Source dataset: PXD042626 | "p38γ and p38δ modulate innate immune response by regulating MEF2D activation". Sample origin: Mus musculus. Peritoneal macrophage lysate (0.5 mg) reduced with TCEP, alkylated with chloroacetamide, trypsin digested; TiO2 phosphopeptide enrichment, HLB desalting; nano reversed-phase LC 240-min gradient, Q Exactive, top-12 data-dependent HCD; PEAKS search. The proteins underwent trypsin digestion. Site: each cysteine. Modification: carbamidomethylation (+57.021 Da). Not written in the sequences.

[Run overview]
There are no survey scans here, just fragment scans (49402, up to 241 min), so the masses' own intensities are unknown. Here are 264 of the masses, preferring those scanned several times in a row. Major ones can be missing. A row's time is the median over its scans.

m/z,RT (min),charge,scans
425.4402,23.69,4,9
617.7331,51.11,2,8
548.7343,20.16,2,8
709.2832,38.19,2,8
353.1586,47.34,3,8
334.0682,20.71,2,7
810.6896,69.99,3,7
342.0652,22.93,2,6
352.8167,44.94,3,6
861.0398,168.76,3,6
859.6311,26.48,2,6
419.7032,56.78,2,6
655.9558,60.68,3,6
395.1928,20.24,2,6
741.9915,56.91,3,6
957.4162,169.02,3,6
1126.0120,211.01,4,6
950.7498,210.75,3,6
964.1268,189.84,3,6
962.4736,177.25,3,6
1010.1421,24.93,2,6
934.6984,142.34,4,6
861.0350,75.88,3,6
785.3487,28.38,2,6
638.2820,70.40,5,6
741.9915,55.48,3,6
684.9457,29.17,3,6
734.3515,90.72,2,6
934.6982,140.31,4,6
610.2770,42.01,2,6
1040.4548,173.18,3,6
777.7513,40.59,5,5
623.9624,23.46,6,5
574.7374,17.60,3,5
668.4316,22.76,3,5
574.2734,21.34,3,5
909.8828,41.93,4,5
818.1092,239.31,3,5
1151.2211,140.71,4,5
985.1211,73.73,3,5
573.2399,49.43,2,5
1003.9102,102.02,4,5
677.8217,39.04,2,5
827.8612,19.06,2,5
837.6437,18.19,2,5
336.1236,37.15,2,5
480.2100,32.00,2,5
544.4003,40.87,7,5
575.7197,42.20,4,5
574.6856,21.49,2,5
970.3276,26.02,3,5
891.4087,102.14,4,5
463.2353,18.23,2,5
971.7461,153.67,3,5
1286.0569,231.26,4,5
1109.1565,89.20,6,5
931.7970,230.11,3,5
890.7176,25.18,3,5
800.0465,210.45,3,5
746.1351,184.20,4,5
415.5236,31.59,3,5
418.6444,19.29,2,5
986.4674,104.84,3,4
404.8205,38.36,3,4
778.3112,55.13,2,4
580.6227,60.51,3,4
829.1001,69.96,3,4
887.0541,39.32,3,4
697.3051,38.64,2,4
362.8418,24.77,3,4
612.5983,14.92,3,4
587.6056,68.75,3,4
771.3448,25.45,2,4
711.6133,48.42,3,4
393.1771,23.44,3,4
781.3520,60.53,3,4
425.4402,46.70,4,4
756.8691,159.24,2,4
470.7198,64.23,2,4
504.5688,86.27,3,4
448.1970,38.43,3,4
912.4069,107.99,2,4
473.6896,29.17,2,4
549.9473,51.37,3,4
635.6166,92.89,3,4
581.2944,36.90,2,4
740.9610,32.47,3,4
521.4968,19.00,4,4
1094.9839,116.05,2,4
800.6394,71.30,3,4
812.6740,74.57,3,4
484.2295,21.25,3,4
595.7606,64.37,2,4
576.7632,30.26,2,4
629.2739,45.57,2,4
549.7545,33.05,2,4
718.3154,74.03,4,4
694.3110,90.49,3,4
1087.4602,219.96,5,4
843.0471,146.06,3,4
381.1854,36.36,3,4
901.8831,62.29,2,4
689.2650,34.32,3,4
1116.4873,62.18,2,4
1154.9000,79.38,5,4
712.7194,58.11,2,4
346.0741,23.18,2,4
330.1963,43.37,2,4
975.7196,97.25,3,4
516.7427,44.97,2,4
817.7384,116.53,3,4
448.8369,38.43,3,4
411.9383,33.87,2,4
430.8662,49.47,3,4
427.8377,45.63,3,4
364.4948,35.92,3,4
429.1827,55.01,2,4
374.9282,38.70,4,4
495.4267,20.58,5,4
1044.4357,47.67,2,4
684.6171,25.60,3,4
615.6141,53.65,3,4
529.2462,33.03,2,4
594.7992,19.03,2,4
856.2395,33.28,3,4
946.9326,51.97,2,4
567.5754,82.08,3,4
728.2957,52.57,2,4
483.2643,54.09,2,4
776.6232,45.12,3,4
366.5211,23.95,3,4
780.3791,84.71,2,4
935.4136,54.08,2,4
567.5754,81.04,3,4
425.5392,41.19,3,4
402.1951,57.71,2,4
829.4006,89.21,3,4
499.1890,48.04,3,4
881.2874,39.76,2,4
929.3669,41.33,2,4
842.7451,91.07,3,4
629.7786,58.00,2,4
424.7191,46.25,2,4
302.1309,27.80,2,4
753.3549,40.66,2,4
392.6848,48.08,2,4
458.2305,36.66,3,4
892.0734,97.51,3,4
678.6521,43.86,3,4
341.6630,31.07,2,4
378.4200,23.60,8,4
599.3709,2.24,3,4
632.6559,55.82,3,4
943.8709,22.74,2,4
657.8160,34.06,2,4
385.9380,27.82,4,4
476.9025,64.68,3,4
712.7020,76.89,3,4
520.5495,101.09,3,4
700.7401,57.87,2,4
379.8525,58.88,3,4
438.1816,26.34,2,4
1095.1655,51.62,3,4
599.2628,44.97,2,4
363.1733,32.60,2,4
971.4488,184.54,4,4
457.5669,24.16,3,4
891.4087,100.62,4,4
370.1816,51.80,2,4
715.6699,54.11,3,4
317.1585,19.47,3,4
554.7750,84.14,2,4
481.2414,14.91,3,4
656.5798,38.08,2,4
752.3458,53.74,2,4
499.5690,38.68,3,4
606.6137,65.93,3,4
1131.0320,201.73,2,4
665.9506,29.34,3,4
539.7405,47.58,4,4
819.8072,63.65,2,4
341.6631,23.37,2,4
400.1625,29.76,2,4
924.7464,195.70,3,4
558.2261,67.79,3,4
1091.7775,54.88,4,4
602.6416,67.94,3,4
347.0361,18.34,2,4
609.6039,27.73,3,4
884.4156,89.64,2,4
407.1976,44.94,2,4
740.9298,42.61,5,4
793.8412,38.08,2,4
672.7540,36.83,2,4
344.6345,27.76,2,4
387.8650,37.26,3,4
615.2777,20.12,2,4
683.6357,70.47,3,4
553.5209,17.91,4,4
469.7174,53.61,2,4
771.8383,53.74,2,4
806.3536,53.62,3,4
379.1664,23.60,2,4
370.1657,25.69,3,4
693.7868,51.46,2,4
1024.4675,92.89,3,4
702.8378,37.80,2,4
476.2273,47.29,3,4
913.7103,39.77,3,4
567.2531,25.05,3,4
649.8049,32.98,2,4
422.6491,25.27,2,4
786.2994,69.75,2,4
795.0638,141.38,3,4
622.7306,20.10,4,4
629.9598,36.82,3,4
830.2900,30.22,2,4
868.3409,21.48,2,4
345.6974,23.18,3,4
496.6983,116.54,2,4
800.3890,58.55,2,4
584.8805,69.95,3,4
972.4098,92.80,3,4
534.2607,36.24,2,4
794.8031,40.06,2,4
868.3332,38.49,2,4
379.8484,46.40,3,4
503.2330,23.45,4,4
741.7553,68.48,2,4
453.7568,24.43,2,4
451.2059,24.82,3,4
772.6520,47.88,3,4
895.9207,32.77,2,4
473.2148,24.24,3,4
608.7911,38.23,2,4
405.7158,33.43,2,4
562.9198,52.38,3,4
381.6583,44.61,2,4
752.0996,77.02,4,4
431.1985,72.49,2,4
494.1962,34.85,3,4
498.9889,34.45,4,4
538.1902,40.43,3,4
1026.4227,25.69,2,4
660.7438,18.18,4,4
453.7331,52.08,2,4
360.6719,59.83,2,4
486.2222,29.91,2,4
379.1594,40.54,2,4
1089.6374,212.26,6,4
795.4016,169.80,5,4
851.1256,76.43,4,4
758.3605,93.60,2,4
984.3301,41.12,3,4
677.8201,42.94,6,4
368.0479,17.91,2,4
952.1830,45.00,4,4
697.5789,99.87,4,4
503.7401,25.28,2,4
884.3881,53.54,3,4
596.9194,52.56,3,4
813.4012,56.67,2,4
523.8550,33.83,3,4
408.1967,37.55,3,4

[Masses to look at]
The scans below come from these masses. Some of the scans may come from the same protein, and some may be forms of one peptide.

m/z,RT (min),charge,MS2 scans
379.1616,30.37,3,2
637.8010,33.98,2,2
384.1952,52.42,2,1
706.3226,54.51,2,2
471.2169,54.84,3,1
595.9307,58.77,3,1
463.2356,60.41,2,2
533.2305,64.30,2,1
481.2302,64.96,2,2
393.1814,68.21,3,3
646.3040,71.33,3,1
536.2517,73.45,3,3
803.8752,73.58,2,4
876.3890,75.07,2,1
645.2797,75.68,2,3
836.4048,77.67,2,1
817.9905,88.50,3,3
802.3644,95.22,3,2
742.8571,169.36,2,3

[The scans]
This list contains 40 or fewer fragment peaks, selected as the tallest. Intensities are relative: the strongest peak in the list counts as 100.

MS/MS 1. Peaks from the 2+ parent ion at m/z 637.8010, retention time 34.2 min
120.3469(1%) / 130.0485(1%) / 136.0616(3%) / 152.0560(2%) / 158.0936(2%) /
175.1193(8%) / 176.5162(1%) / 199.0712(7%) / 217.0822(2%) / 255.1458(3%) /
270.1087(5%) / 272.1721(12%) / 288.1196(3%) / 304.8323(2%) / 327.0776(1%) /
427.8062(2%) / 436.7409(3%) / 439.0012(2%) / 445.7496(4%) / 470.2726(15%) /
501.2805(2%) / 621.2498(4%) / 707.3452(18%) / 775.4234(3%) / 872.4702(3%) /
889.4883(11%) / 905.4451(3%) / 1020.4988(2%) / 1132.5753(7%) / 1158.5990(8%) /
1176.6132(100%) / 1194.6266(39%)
Peptide candidates: {"[+42.0106]-SSAPPRS[+79.9663]PTPR": "99%"}
Explained peaks: 707.3452 -> b7-H3PO4, 470.2726 -> y4, 272.1721 -> y2, 175.1193 -> y1, 199.0712 -> b2-H2O, 270.1087 -> b3-H2O, 255.1458 -> y2-NH3, 905.4451 -> b9-H3PO4, 288.1196 -> b3, 217.0822 -> b2, 158.0936 -> y1-NH3, 130.0485 -> b1

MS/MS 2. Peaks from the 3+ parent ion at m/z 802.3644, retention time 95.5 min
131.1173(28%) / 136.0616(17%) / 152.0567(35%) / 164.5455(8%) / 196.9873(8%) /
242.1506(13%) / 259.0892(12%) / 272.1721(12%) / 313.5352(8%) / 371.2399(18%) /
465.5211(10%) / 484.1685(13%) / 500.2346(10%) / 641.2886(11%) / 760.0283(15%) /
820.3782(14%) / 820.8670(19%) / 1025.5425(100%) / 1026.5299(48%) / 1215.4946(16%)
Peptide candidates: {"LQEEVPS[+79.9663]EEQMPQEKGDVPR": "90%"}
Explained peaks: 1025.5425 -> y9, 371.2399 -> y3, 242.1506 -> b2, 272.1721 -> y2, 500.2346 -> b4

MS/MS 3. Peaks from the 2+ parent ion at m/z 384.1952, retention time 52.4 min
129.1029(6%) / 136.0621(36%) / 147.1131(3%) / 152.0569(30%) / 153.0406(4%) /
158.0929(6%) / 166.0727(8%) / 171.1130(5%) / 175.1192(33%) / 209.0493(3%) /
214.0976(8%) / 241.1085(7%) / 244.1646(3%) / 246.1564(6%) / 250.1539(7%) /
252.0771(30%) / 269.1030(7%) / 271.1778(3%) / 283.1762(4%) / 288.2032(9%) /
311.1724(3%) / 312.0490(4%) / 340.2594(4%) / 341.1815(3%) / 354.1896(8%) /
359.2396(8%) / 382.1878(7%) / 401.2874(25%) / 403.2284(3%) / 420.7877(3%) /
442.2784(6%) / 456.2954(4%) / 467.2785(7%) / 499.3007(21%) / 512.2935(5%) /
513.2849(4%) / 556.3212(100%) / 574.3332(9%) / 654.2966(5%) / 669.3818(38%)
Peptide candidates: {"LGGT[+79.9663]LAR": "95%"}
Explained peaks: 556.3212 -> y6-H3PO4, 175.1192 -> y1, 499.3007 -> y5-H3PO4, 359.2396 -> y3, 250.1539 -> y5-H3PO4++, 158.0929 -> y1-NH3, 246.1564 -> y2, 442.2784 -> y4-H3PO4, 171.1130 -> b2, 654.2966 -> y6, 311.1724 -> b4-H3PO4

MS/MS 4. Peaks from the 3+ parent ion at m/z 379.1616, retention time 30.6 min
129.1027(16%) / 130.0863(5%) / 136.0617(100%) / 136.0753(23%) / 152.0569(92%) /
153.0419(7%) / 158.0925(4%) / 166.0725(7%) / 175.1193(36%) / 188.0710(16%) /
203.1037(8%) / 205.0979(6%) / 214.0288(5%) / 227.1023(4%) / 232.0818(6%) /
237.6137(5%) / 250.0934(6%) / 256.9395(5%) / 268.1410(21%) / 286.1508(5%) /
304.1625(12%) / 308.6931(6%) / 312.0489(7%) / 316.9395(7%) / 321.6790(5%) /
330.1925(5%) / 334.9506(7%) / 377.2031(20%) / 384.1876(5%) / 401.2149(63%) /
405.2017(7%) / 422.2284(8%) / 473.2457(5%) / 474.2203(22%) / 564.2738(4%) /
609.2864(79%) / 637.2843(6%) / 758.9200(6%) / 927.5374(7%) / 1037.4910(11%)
Peptide candidates: {"[-17.0265]-QRHS[+79.9663]YPER": "99%"}
Explained peaks: 401.2149 -> y3, 175.1193 -> y1, 136.0753 -> Y immonium, 474.2203 -> b4-H3PO4, 268.1410 -> b2, 377.2031 -> a3, 304.1625 -> y2, 203.1037 -> b3++, 405.2017 -> b3, 637.2843 -> b5-H3PO4, 237.6137 -> b4-H3PO4++, 384.1876 -> y3-NH3, 286.1508 -> y2-H2O, 564.2738 -> y4, 158.0925 -> y1-NH3

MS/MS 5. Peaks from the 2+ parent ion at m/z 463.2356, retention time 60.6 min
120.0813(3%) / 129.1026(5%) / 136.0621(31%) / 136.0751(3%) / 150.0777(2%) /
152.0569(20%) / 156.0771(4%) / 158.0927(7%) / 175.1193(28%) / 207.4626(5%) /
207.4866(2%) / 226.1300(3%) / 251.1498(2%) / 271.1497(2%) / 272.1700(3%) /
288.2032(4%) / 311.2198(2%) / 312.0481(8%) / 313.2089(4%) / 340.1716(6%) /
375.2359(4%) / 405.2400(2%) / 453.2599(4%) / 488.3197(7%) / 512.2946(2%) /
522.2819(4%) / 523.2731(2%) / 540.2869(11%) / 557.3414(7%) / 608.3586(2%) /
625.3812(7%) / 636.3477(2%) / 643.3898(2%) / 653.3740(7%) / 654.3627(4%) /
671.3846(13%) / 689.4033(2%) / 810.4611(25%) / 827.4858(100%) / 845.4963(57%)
Peptide candidates: {"RNS[+79.9663]ISLR": "99%"}
Explained peaks: 175.1193 -> y1, 671.3846 -> y6-H3PO4, 540.2869 -> b5-H3PO4, 488.3197 -> y4, 653.3740 -> b6-H3PO4, 158.0927 -> y1-NH3, 557.3414 -> y5-H3PO4, 340.1716 -> b3-H3PO4, 453.2599 -> b4-H3PO4, 288.2032 -> y2, 375.2359 -> y3, 271.1497 -> b2

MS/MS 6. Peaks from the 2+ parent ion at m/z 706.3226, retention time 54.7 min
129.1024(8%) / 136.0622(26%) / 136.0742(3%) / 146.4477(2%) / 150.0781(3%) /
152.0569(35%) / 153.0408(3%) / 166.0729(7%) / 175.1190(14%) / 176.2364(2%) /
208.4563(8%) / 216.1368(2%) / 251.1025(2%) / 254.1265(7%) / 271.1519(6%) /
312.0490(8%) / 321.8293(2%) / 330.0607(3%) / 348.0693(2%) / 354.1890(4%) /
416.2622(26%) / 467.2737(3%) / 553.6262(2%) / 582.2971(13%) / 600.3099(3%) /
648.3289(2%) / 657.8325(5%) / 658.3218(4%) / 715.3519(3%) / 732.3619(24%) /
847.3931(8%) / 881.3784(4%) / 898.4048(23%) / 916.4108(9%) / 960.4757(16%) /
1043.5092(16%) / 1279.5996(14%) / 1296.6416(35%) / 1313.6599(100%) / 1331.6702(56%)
Peptide candidates: {"NRT[+79.9663]LDNSDLQR": "99%"}
Explained peaks: 416.2622 -> y3, 732.3619 -> y6, 898.4048 -> b8-H3PO4, 1043.5092 -> y9-H3PO4, 960.4757 -> y8, 175.1190 -> y1, 582.2971 -> b5-H3PO4, 847.3931 -> y7, 254.1265 -> b2-NH3, 271.1519 -> b2, 354.1890 -> b3-H3PO4, 600.3099 -> y5-H2O, 467.2737 -> b4-H3PO4

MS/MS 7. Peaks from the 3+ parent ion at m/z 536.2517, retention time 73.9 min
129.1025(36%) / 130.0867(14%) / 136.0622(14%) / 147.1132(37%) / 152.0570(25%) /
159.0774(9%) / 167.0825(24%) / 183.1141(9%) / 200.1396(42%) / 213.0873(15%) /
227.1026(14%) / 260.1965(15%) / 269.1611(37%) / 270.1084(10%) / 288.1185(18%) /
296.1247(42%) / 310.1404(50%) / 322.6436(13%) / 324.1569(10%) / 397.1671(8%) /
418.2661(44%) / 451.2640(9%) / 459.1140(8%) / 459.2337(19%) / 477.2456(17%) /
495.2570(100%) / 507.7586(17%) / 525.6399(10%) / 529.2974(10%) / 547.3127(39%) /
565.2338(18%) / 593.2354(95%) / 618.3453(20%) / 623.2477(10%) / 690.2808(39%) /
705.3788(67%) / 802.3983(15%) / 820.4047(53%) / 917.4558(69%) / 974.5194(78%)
Peptide candidates: {"KAS[+79.9663]PEPPDSAESALK": "99%"}
Explained peaks: 495.2570 -> b5-H3PO4, 593.2354 -> b5, 917.4558 -> y9, 705.3788 -> y7, 820.4047 -> y8, 310.1404 -> int(PPD), 418.2661 -> y4, 200.1396 -> b2, 690.2808 -> b6, 547.3127 -> y5, 147.1132 -> y1, 269.1611 -> b3-H3PO4, 129.1025 -> y1-H2O, 618.3453 -> y6, 459.2337 -> y9++, 288.1185 -> b5-H2O++, 507.7586 -> y10++, 260.1965 -> y2, 802.3983 -> y8-H2O, 213.0873 -> int(PD), 227.1026 -> int(PE), 130.0867 -> y1-NH3, 324.1569 -> int(PEP), 529.2974 -> y5-H2O, 159.0774 -> int(SA), 183.1141 -> b2-NH3

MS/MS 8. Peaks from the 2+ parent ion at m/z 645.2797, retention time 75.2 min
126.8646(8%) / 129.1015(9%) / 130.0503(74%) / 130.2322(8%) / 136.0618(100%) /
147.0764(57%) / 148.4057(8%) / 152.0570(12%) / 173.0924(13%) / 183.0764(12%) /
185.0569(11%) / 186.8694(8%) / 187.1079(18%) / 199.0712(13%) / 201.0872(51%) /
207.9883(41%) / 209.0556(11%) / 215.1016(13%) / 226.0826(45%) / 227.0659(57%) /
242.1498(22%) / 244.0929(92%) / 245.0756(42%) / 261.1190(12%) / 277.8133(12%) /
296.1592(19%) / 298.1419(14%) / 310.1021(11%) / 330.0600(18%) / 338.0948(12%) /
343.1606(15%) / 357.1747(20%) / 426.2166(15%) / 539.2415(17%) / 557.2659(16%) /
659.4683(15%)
Peptide candidates: {"EALQDVEDENQ": "85%", "anything else": "15%"}
Explained peaks: 244.0929 -> y2-NH3, 130.0503 -> y1-NH3, 147.0764 -> y1, 201.0872 -> b2, 357.1747 -> int(LQD), 296.1592 -> b3-H2O, 539.2415 -> b5-H2O, 557.2659 -> b5, 343.1606 -> int(QDV), 173.0924 -> a2, 261.1190 -> y2, 183.0764 -> b2-H2O

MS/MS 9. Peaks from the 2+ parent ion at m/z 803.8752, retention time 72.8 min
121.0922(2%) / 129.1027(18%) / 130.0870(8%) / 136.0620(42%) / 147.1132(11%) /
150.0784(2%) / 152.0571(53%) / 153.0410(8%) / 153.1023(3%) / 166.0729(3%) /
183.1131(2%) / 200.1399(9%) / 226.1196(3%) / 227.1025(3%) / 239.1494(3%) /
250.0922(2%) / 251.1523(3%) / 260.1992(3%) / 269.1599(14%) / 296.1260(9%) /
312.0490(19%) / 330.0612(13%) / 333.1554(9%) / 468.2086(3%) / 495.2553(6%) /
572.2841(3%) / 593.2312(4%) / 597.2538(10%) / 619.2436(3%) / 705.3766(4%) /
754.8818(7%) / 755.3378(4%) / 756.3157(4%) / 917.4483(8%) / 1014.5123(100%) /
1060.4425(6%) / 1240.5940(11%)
Same neutral mass as scan 7, in a different charge state. Recurring here: scan 7's b2, b5, y1, y2, y7 and y9.
Peptide candidates: {"KAS[+79.9663]PEPPDSAESALK": "99%"}
Explained peaks: 1014.5123 -> y10, 129.1027 -> y1-H2O, 269.1599 -> b3-H3PO4, 147.1132 -> y1, 1240.5940 -> y12, 597.2538 -> int(PPDSAE), 200.1399 -> b2, 130.0870 -> y1-NH3, 917.4483 -> y9, 754.8818 -> p-H3PO4++, 495.2553 -> b5-H3PO4, 1060.4425 -> b10, 705.3766 -> y7, 593.2312 -> b5, 468.2086 -> int(PPDSA), 260.1992 -> y2, 572.2841 -> y11++, 227.1025 -> int(PE), 183.1131 -> b2-NH3

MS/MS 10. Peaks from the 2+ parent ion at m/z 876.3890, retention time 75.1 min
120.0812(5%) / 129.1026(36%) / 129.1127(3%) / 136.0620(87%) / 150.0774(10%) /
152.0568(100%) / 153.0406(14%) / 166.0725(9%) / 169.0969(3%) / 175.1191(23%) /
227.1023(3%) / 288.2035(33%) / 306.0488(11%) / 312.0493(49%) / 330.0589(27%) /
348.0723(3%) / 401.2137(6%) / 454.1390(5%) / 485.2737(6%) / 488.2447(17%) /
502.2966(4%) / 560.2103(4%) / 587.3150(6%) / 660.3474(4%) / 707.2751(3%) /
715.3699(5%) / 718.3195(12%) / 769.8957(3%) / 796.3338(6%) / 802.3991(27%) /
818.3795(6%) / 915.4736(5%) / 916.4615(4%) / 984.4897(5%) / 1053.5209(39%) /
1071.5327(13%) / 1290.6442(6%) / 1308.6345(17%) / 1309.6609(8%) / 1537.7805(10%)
Peptide candidates: {"KTSS[+79.9663]VSS[+79.9663]ISQVSPER": "30%", "KTSS[+79.9663]VS[+79.9663]SISQVSPER": "15%", "KTS[+79.9663]SVS[+79.9663]SISQVSPER": "15%", "KTS[+79.9663]SVSS[+79.9663]ISQVSPER": "15%", "anything else": "25%"}
Explained peaks, assuming the first: 802.3991 -> y7, 175.1191 -> y1, 488.2447 -> y4, 1071.5327 -> y10-H3PO4, 587.3150 -> y5, 485.2737 -> b5-H3PO4, 401.2137 -> y3, 715.3699 -> y6, 915.4736 -> y8, 129.1127 -> R immonium

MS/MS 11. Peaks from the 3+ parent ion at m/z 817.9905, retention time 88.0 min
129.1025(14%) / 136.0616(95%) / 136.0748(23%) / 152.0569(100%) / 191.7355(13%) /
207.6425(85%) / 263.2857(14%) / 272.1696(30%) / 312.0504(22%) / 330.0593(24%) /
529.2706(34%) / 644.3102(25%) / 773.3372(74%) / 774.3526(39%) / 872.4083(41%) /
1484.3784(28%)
Peptide candidates: {"YEKEFGDGS[+79.9663]DENEVEDQEPR": "75%", "Y[+79.9663]EKEFGDGSDENEVEDQEPR": "15%"}
Explained peaks, assuming the first: 773.3372 -> y6, 872.4083 -> y7, 529.2706 -> y4, 272.1696 -> y2, 136.0748 -> Y immonium

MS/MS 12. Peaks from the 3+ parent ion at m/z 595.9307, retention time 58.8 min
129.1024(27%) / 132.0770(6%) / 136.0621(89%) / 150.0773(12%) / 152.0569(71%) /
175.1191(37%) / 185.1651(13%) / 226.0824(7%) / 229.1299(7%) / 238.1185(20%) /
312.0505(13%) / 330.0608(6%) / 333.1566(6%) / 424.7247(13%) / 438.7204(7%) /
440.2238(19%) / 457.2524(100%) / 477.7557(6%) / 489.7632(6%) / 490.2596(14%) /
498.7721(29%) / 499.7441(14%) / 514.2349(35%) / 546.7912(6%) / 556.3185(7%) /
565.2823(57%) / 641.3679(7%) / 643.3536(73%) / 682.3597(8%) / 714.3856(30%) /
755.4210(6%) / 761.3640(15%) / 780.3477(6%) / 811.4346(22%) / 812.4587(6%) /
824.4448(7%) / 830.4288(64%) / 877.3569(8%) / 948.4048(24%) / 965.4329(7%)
Peptide candidates: {"RNSSS[+79.9663]PVS[+79.9663]PASVPGQR": "60%", "RNSS[+79.9663]SPVS[+79.9663]PASVPGQR": "15%", "RNS[+79.9663]SSPVS[+79.9663]PASVPGQR": "10%"}
Explained peaks, assuming the first: 457.2524 -> y4, 643.3536 -> y6, 175.1191 -> y1, 514.2349 -> b5-H3PO4, 714.3856 -> y7, 440.2238 -> y4-NH3, 877.3569 -> b8-H3PO4, 556.3185 -> y5, 229.1299 -> y4++

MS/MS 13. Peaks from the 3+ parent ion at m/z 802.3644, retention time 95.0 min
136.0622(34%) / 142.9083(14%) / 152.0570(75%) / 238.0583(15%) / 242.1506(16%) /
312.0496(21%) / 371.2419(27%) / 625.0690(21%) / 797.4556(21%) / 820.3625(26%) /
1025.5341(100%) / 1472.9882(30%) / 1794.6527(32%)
The same precursor as scan 2. Recurring here: that scan's b2, y3 and y9.
Peptide candidates: {"LQEEVPS[+79.9663]EEQMPQEKGDVPR": "60%", "anything else": "40%"}
Explained peaks: 1025.5341 -> y9, 371.2419 -> y3, 242.1506 -> b2

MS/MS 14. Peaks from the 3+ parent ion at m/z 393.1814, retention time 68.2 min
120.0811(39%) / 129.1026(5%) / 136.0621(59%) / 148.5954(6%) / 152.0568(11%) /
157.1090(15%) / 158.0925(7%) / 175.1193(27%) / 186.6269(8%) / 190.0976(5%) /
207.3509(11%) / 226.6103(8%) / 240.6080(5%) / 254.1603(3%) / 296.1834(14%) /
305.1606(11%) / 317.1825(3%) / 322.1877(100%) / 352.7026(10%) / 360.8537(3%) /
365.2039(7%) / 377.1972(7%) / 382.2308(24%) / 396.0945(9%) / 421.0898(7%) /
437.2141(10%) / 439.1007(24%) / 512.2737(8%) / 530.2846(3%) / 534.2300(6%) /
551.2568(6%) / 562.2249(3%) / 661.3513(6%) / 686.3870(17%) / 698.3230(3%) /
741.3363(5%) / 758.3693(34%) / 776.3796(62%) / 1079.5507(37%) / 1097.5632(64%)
Peptide candidates: {"RRS[+79.9663]FNDFR": "99%"}
Explained peaks: 322.1877 -> y2, 120.0811 -> F immonium, 758.3693 -> b6-H3PO4, 175.1193 -> y1, 382.2308 -> b3-H3PO4, 157.1090 -> b2++, 296.1834 -> b2-NH3, 305.1606 -> y2-NH3, 437.2141 -> y3, 158.0925 -> y1-NH3, 551.2568 -> y4, 534.2300 -> y4-NH3, 148.5954 -> b2-NH3++, 240.6080 -> b3++, 698.3230 -> y5

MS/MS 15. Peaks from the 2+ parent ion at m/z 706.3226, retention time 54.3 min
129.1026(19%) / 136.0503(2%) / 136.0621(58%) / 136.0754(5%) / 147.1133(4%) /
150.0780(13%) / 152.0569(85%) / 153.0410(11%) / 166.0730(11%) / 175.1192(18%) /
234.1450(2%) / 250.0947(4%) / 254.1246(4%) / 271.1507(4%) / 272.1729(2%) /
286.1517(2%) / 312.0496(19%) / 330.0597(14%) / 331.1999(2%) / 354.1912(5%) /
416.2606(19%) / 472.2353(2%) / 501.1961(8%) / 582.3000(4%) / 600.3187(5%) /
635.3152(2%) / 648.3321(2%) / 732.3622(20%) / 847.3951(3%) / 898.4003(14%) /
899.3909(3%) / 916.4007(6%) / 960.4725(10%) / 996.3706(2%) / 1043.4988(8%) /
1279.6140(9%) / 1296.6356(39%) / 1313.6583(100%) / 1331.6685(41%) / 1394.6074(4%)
The same precursor as scan 6 and at about the same time. The peaks in common include that scan's b2, y1, y3, y6, y7 and y8.
Peptide candidates: {"NRT[+79.9663]LDNSDLQR": "99%"}
Explained peaks: 732.3622 -> y6, 416.2606 -> y3, 175.1192 -> y1, 898.4003 -> b8-H3PO4, 960.4725 -> y8, 354.1912 -> b3-H3PO4, 254.1246 -> b2-NH3, 582.3000 -> b5-H3PO4, 271.1507 -> b2, 847.3951 -> y7, 286.1517 -> y2-NH3, 996.3706 -> b8

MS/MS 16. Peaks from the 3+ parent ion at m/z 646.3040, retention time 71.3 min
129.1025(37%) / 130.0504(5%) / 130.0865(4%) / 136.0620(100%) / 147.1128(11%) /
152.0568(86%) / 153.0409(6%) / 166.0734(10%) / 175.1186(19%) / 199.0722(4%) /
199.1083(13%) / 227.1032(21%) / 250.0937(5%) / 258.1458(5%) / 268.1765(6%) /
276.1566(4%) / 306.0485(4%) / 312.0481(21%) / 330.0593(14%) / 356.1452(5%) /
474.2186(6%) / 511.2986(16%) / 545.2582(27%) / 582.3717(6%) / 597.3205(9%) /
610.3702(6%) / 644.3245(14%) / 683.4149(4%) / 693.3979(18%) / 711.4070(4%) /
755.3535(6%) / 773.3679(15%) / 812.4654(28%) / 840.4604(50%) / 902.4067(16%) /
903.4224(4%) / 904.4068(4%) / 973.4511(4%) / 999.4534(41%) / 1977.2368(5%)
Peptide candidates: {"KRPEVTEPEEVAS[+79.9663]EEK": "99%"}
Explained peaks: 840.4604 -> b7, 999.4534 -> y9-H3PO4, 129.1025 -> y1-H2O, 812.4654 -> a7, 545.2582 -> y5-H3PO4, 693.3979 -> b6-H2O, 902.4067 -> y8-H3PO4, 511.2986 -> b4, 773.3679 -> y7-H3PO4, 644.3245 -> y6-H3PO4, 147.1128 -> y1, 610.3702 -> b5, 474.2186 -> y4-H3PO4, 268.1765 -> b2-NH3, 582.3717 -> a5, 356.1452 -> int(EPE), 258.1458 -> y2-H2O, 711.4070 -> b6, 276.1566 -> y2, 130.0865 -> y1-NH3

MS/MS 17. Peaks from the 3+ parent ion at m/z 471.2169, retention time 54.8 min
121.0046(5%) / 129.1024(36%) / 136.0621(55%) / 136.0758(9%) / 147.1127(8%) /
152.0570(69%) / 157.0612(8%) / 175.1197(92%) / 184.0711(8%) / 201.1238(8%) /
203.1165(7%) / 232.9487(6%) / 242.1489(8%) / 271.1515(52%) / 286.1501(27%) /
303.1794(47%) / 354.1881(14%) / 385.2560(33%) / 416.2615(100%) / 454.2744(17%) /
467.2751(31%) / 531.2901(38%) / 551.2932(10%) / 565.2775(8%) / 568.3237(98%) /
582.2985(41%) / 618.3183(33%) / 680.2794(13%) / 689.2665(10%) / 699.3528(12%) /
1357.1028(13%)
Same neutral mass as scan 6, at another charge and at about the same time. Recurring here: scan 6's b2, y1 and y3.
Peptide candidates: {"NRT[+79.9663]LDNSDLQR": "99%"}
Explained peaks: 416.2615 -> y3, 175.1197 -> y1, 271.1515 -> b2, 303.1794 -> y2, 582.2985 -> b5-H3PO4, 531.2901 -> y4, 618.3183 -> y5, 467.2751 -> b4-H3PO4, 286.1501 -> y2-NH3, 354.1881 -> b3-H3PO4, 680.2794 -> b5, 242.1489 -> int(LQ)

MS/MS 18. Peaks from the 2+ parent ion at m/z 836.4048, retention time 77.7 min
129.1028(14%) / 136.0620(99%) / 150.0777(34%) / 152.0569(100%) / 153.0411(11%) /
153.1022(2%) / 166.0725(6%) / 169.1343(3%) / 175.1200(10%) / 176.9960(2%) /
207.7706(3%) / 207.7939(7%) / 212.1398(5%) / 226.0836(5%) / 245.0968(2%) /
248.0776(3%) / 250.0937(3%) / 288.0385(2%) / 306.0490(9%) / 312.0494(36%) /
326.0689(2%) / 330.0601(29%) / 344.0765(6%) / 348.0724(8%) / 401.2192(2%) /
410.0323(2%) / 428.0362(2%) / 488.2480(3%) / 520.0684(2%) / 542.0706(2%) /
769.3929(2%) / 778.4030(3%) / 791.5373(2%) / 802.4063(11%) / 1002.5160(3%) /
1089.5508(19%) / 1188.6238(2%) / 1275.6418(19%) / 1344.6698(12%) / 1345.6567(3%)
Peptide candidates: {"KTS[+79.9663]SVSSISQVSPER": "60%", "KTSS[+79.9663]VSSISQVSPER": "30%", "KT[+79.9663]SSVSSISQVSPER": "10%"}
Explained peaks, assuming the first: 1089.5508 -> y10, 1275.6418 -> y12, 1344.6698 -> y13-H3PO4, 802.4063 -> y7, 175.1200 -> y1, 212.1398 -> b2-H2O, 1002.5160 -> y9, 488.2480 -> y4, 1188.6238 -> y11, 401.2192 -> y3

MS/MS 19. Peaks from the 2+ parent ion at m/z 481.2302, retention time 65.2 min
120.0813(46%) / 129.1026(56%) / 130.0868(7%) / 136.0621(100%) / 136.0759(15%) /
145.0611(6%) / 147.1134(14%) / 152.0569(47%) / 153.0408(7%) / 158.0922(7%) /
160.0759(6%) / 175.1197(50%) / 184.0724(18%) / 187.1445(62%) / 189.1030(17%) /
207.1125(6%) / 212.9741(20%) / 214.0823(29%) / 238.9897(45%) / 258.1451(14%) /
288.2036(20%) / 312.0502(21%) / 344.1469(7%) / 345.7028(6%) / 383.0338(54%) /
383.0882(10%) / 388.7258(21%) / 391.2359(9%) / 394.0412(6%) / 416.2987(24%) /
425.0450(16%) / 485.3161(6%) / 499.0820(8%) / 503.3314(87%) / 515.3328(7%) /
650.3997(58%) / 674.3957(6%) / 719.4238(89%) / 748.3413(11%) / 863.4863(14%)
Peptide candidates: {"SGS[+79.9663]FSKLR": "99%"}
Explained peaks: 719.4238 -> y6-H3PO4, 503.3314 -> y4, 650.3997 -> y5, 175.1197 -> y1, 120.0813 -> F immonium, 214.0823 -> b3-H3PO4, 416.2987 -> y3, 388.7258 -> y7-H3PO4++, 288.2036 -> y2, 158.0922 -> y1-NH3, 145.0611 -> b2, 485.3161 -> y4-H2O

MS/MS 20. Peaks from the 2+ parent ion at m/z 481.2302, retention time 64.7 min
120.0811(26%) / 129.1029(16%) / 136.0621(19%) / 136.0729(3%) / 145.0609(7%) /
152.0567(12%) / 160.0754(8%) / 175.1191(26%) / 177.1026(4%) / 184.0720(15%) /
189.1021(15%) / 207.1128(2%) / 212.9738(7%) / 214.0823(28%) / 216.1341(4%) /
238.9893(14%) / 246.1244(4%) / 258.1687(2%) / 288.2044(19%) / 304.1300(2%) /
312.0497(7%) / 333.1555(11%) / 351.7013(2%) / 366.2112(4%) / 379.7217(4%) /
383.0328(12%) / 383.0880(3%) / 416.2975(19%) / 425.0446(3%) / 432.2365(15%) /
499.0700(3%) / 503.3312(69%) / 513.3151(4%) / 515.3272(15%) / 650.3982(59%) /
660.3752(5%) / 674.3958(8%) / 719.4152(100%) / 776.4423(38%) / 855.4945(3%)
The same precursor as scan 19. Recurring here: scan 19's b2, y1, y2, y3, y4 and y5.
Peptide candidates: {"SGS[+79.9663]FSKLR": "98%"}
Explained peaks: 719.4152 -> y6-H3PO4, 503.3312 -> y4, 650.3982 -> y5, 776.4423 -> y7-H3PO4, 214.0823 -> b3-H3PO4, 120.0811 -> F immonium, 175.1191 -> y1, 288.2044 -> y2, 416.2975 -> y3, 432.2365 -> p-H3PO4++, 145.0609 -> b2, 216.1341 -> int(SK)

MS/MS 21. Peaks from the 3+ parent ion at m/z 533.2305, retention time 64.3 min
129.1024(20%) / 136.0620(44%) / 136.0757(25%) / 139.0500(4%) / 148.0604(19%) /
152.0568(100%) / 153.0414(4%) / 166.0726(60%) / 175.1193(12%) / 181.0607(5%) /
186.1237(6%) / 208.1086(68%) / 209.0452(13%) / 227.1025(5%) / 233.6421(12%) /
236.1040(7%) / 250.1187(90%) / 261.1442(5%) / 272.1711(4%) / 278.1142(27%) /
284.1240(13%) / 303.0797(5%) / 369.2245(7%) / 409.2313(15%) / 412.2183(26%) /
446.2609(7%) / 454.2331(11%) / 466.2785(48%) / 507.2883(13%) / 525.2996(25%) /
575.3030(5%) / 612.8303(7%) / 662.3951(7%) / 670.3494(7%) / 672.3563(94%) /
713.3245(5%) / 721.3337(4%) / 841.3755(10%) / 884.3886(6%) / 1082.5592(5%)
Peptide candidates: no reliable match

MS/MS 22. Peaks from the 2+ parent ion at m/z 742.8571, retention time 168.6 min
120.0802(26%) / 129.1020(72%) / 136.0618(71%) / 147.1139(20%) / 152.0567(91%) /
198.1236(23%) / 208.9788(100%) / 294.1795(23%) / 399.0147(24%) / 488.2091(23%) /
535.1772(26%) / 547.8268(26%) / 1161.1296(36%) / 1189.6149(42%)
Peptide candidates: {"KS[+79.9663]PNELVDDLFK": "90%"}
Explained peaks: 129.1020 -> y1-H2O, 1189.6149 -> y10, 120.0802 -> F immonium, 294.1795 -> y2, 198.1236 -> b2-H3PO4, 147.1139 -> y1

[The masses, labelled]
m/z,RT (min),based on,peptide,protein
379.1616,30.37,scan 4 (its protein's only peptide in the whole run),[-17.0265]-QRHS[+79.9663]YPER,Gapvd1 (rests on one peptide)
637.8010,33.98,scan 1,[+42.0106]-SSAPPRS[+79.9663]PTPR,Parvb
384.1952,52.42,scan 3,LGGT[+79.9663]LAR,Parvb (or a close relative)
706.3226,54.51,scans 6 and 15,NRT[+79.9663]LDNSDLQR,Agap1
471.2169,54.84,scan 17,NRT[+79.9663]LDNSDLQR,Agap1
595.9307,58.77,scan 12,RNSSS[+79.9663]PVS[+79.9663]PASVPGQR (site uncertain),Irf2bpl
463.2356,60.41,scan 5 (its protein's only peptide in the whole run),RNS[+79.9663]ISLR,Plcg2 (rests on one peptide)
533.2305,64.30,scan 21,unassigned,-
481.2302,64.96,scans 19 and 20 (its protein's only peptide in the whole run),SGS[+79.9663]FSKLR,Klc1 (rests on one peptide)
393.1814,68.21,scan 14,RRS[+79.9663]FNDFR,Pi4ka
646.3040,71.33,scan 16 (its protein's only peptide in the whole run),KRPEVTEPEEVAS[+79.9663]EEK,Slc16a3 (rests on one peptide)
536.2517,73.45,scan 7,KAS[+79.9663]PEPPDSAESALK,Irf2bpl
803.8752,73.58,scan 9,KAS[+79.9663]PEPPDSAESALK,Irf2bpl
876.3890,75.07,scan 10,KTSS[+79.9663]VSS[+79.9663]ISQVSPER (only a guess),"Pi4ka, if the peptide is right"
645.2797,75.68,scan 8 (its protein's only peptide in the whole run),EALQDVEDENQ,Ywhae (rests on one peptide)
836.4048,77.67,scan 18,KTS[+79.9663]SVSSISQVSPER (site uncertain),Pi4ka
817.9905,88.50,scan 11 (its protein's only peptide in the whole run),YEKEFGDGS[+79.9663]DENEVEDQEPR (site uncertain),Dnajc21 (rests on one peptide)
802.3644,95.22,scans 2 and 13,LQEEVPS[+79.9663]EEQMPQEKGDVPR,Golm1
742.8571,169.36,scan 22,KS[+79.9663]PNELVDDLFK,Nsfl1c

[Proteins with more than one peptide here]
- Scans 1 and 3: 2 peptides of Beta-parvin (Parvb, Q9ES46). These scans cover residues 2-12 and 26-32 of its 365 residues. 1 of the peptides could also come from a close relative.
- Scans 7, 9 and 12: 2 peptides of Probable E3 ubiquitin-protein ligase IRF2BPL (Irf2bpl, Q8K3X4). These scans cover residues 524-538 and 634-649 of its 775 residues.
- Scans 14 and 18: 2 peptides of Phosphatidylinositol 4-kinase alpha (Pi4ka, E9Q3L2). These scans cover residues 231-238 and 257-271 of its 2105 residues. Scan 10 may belong here too.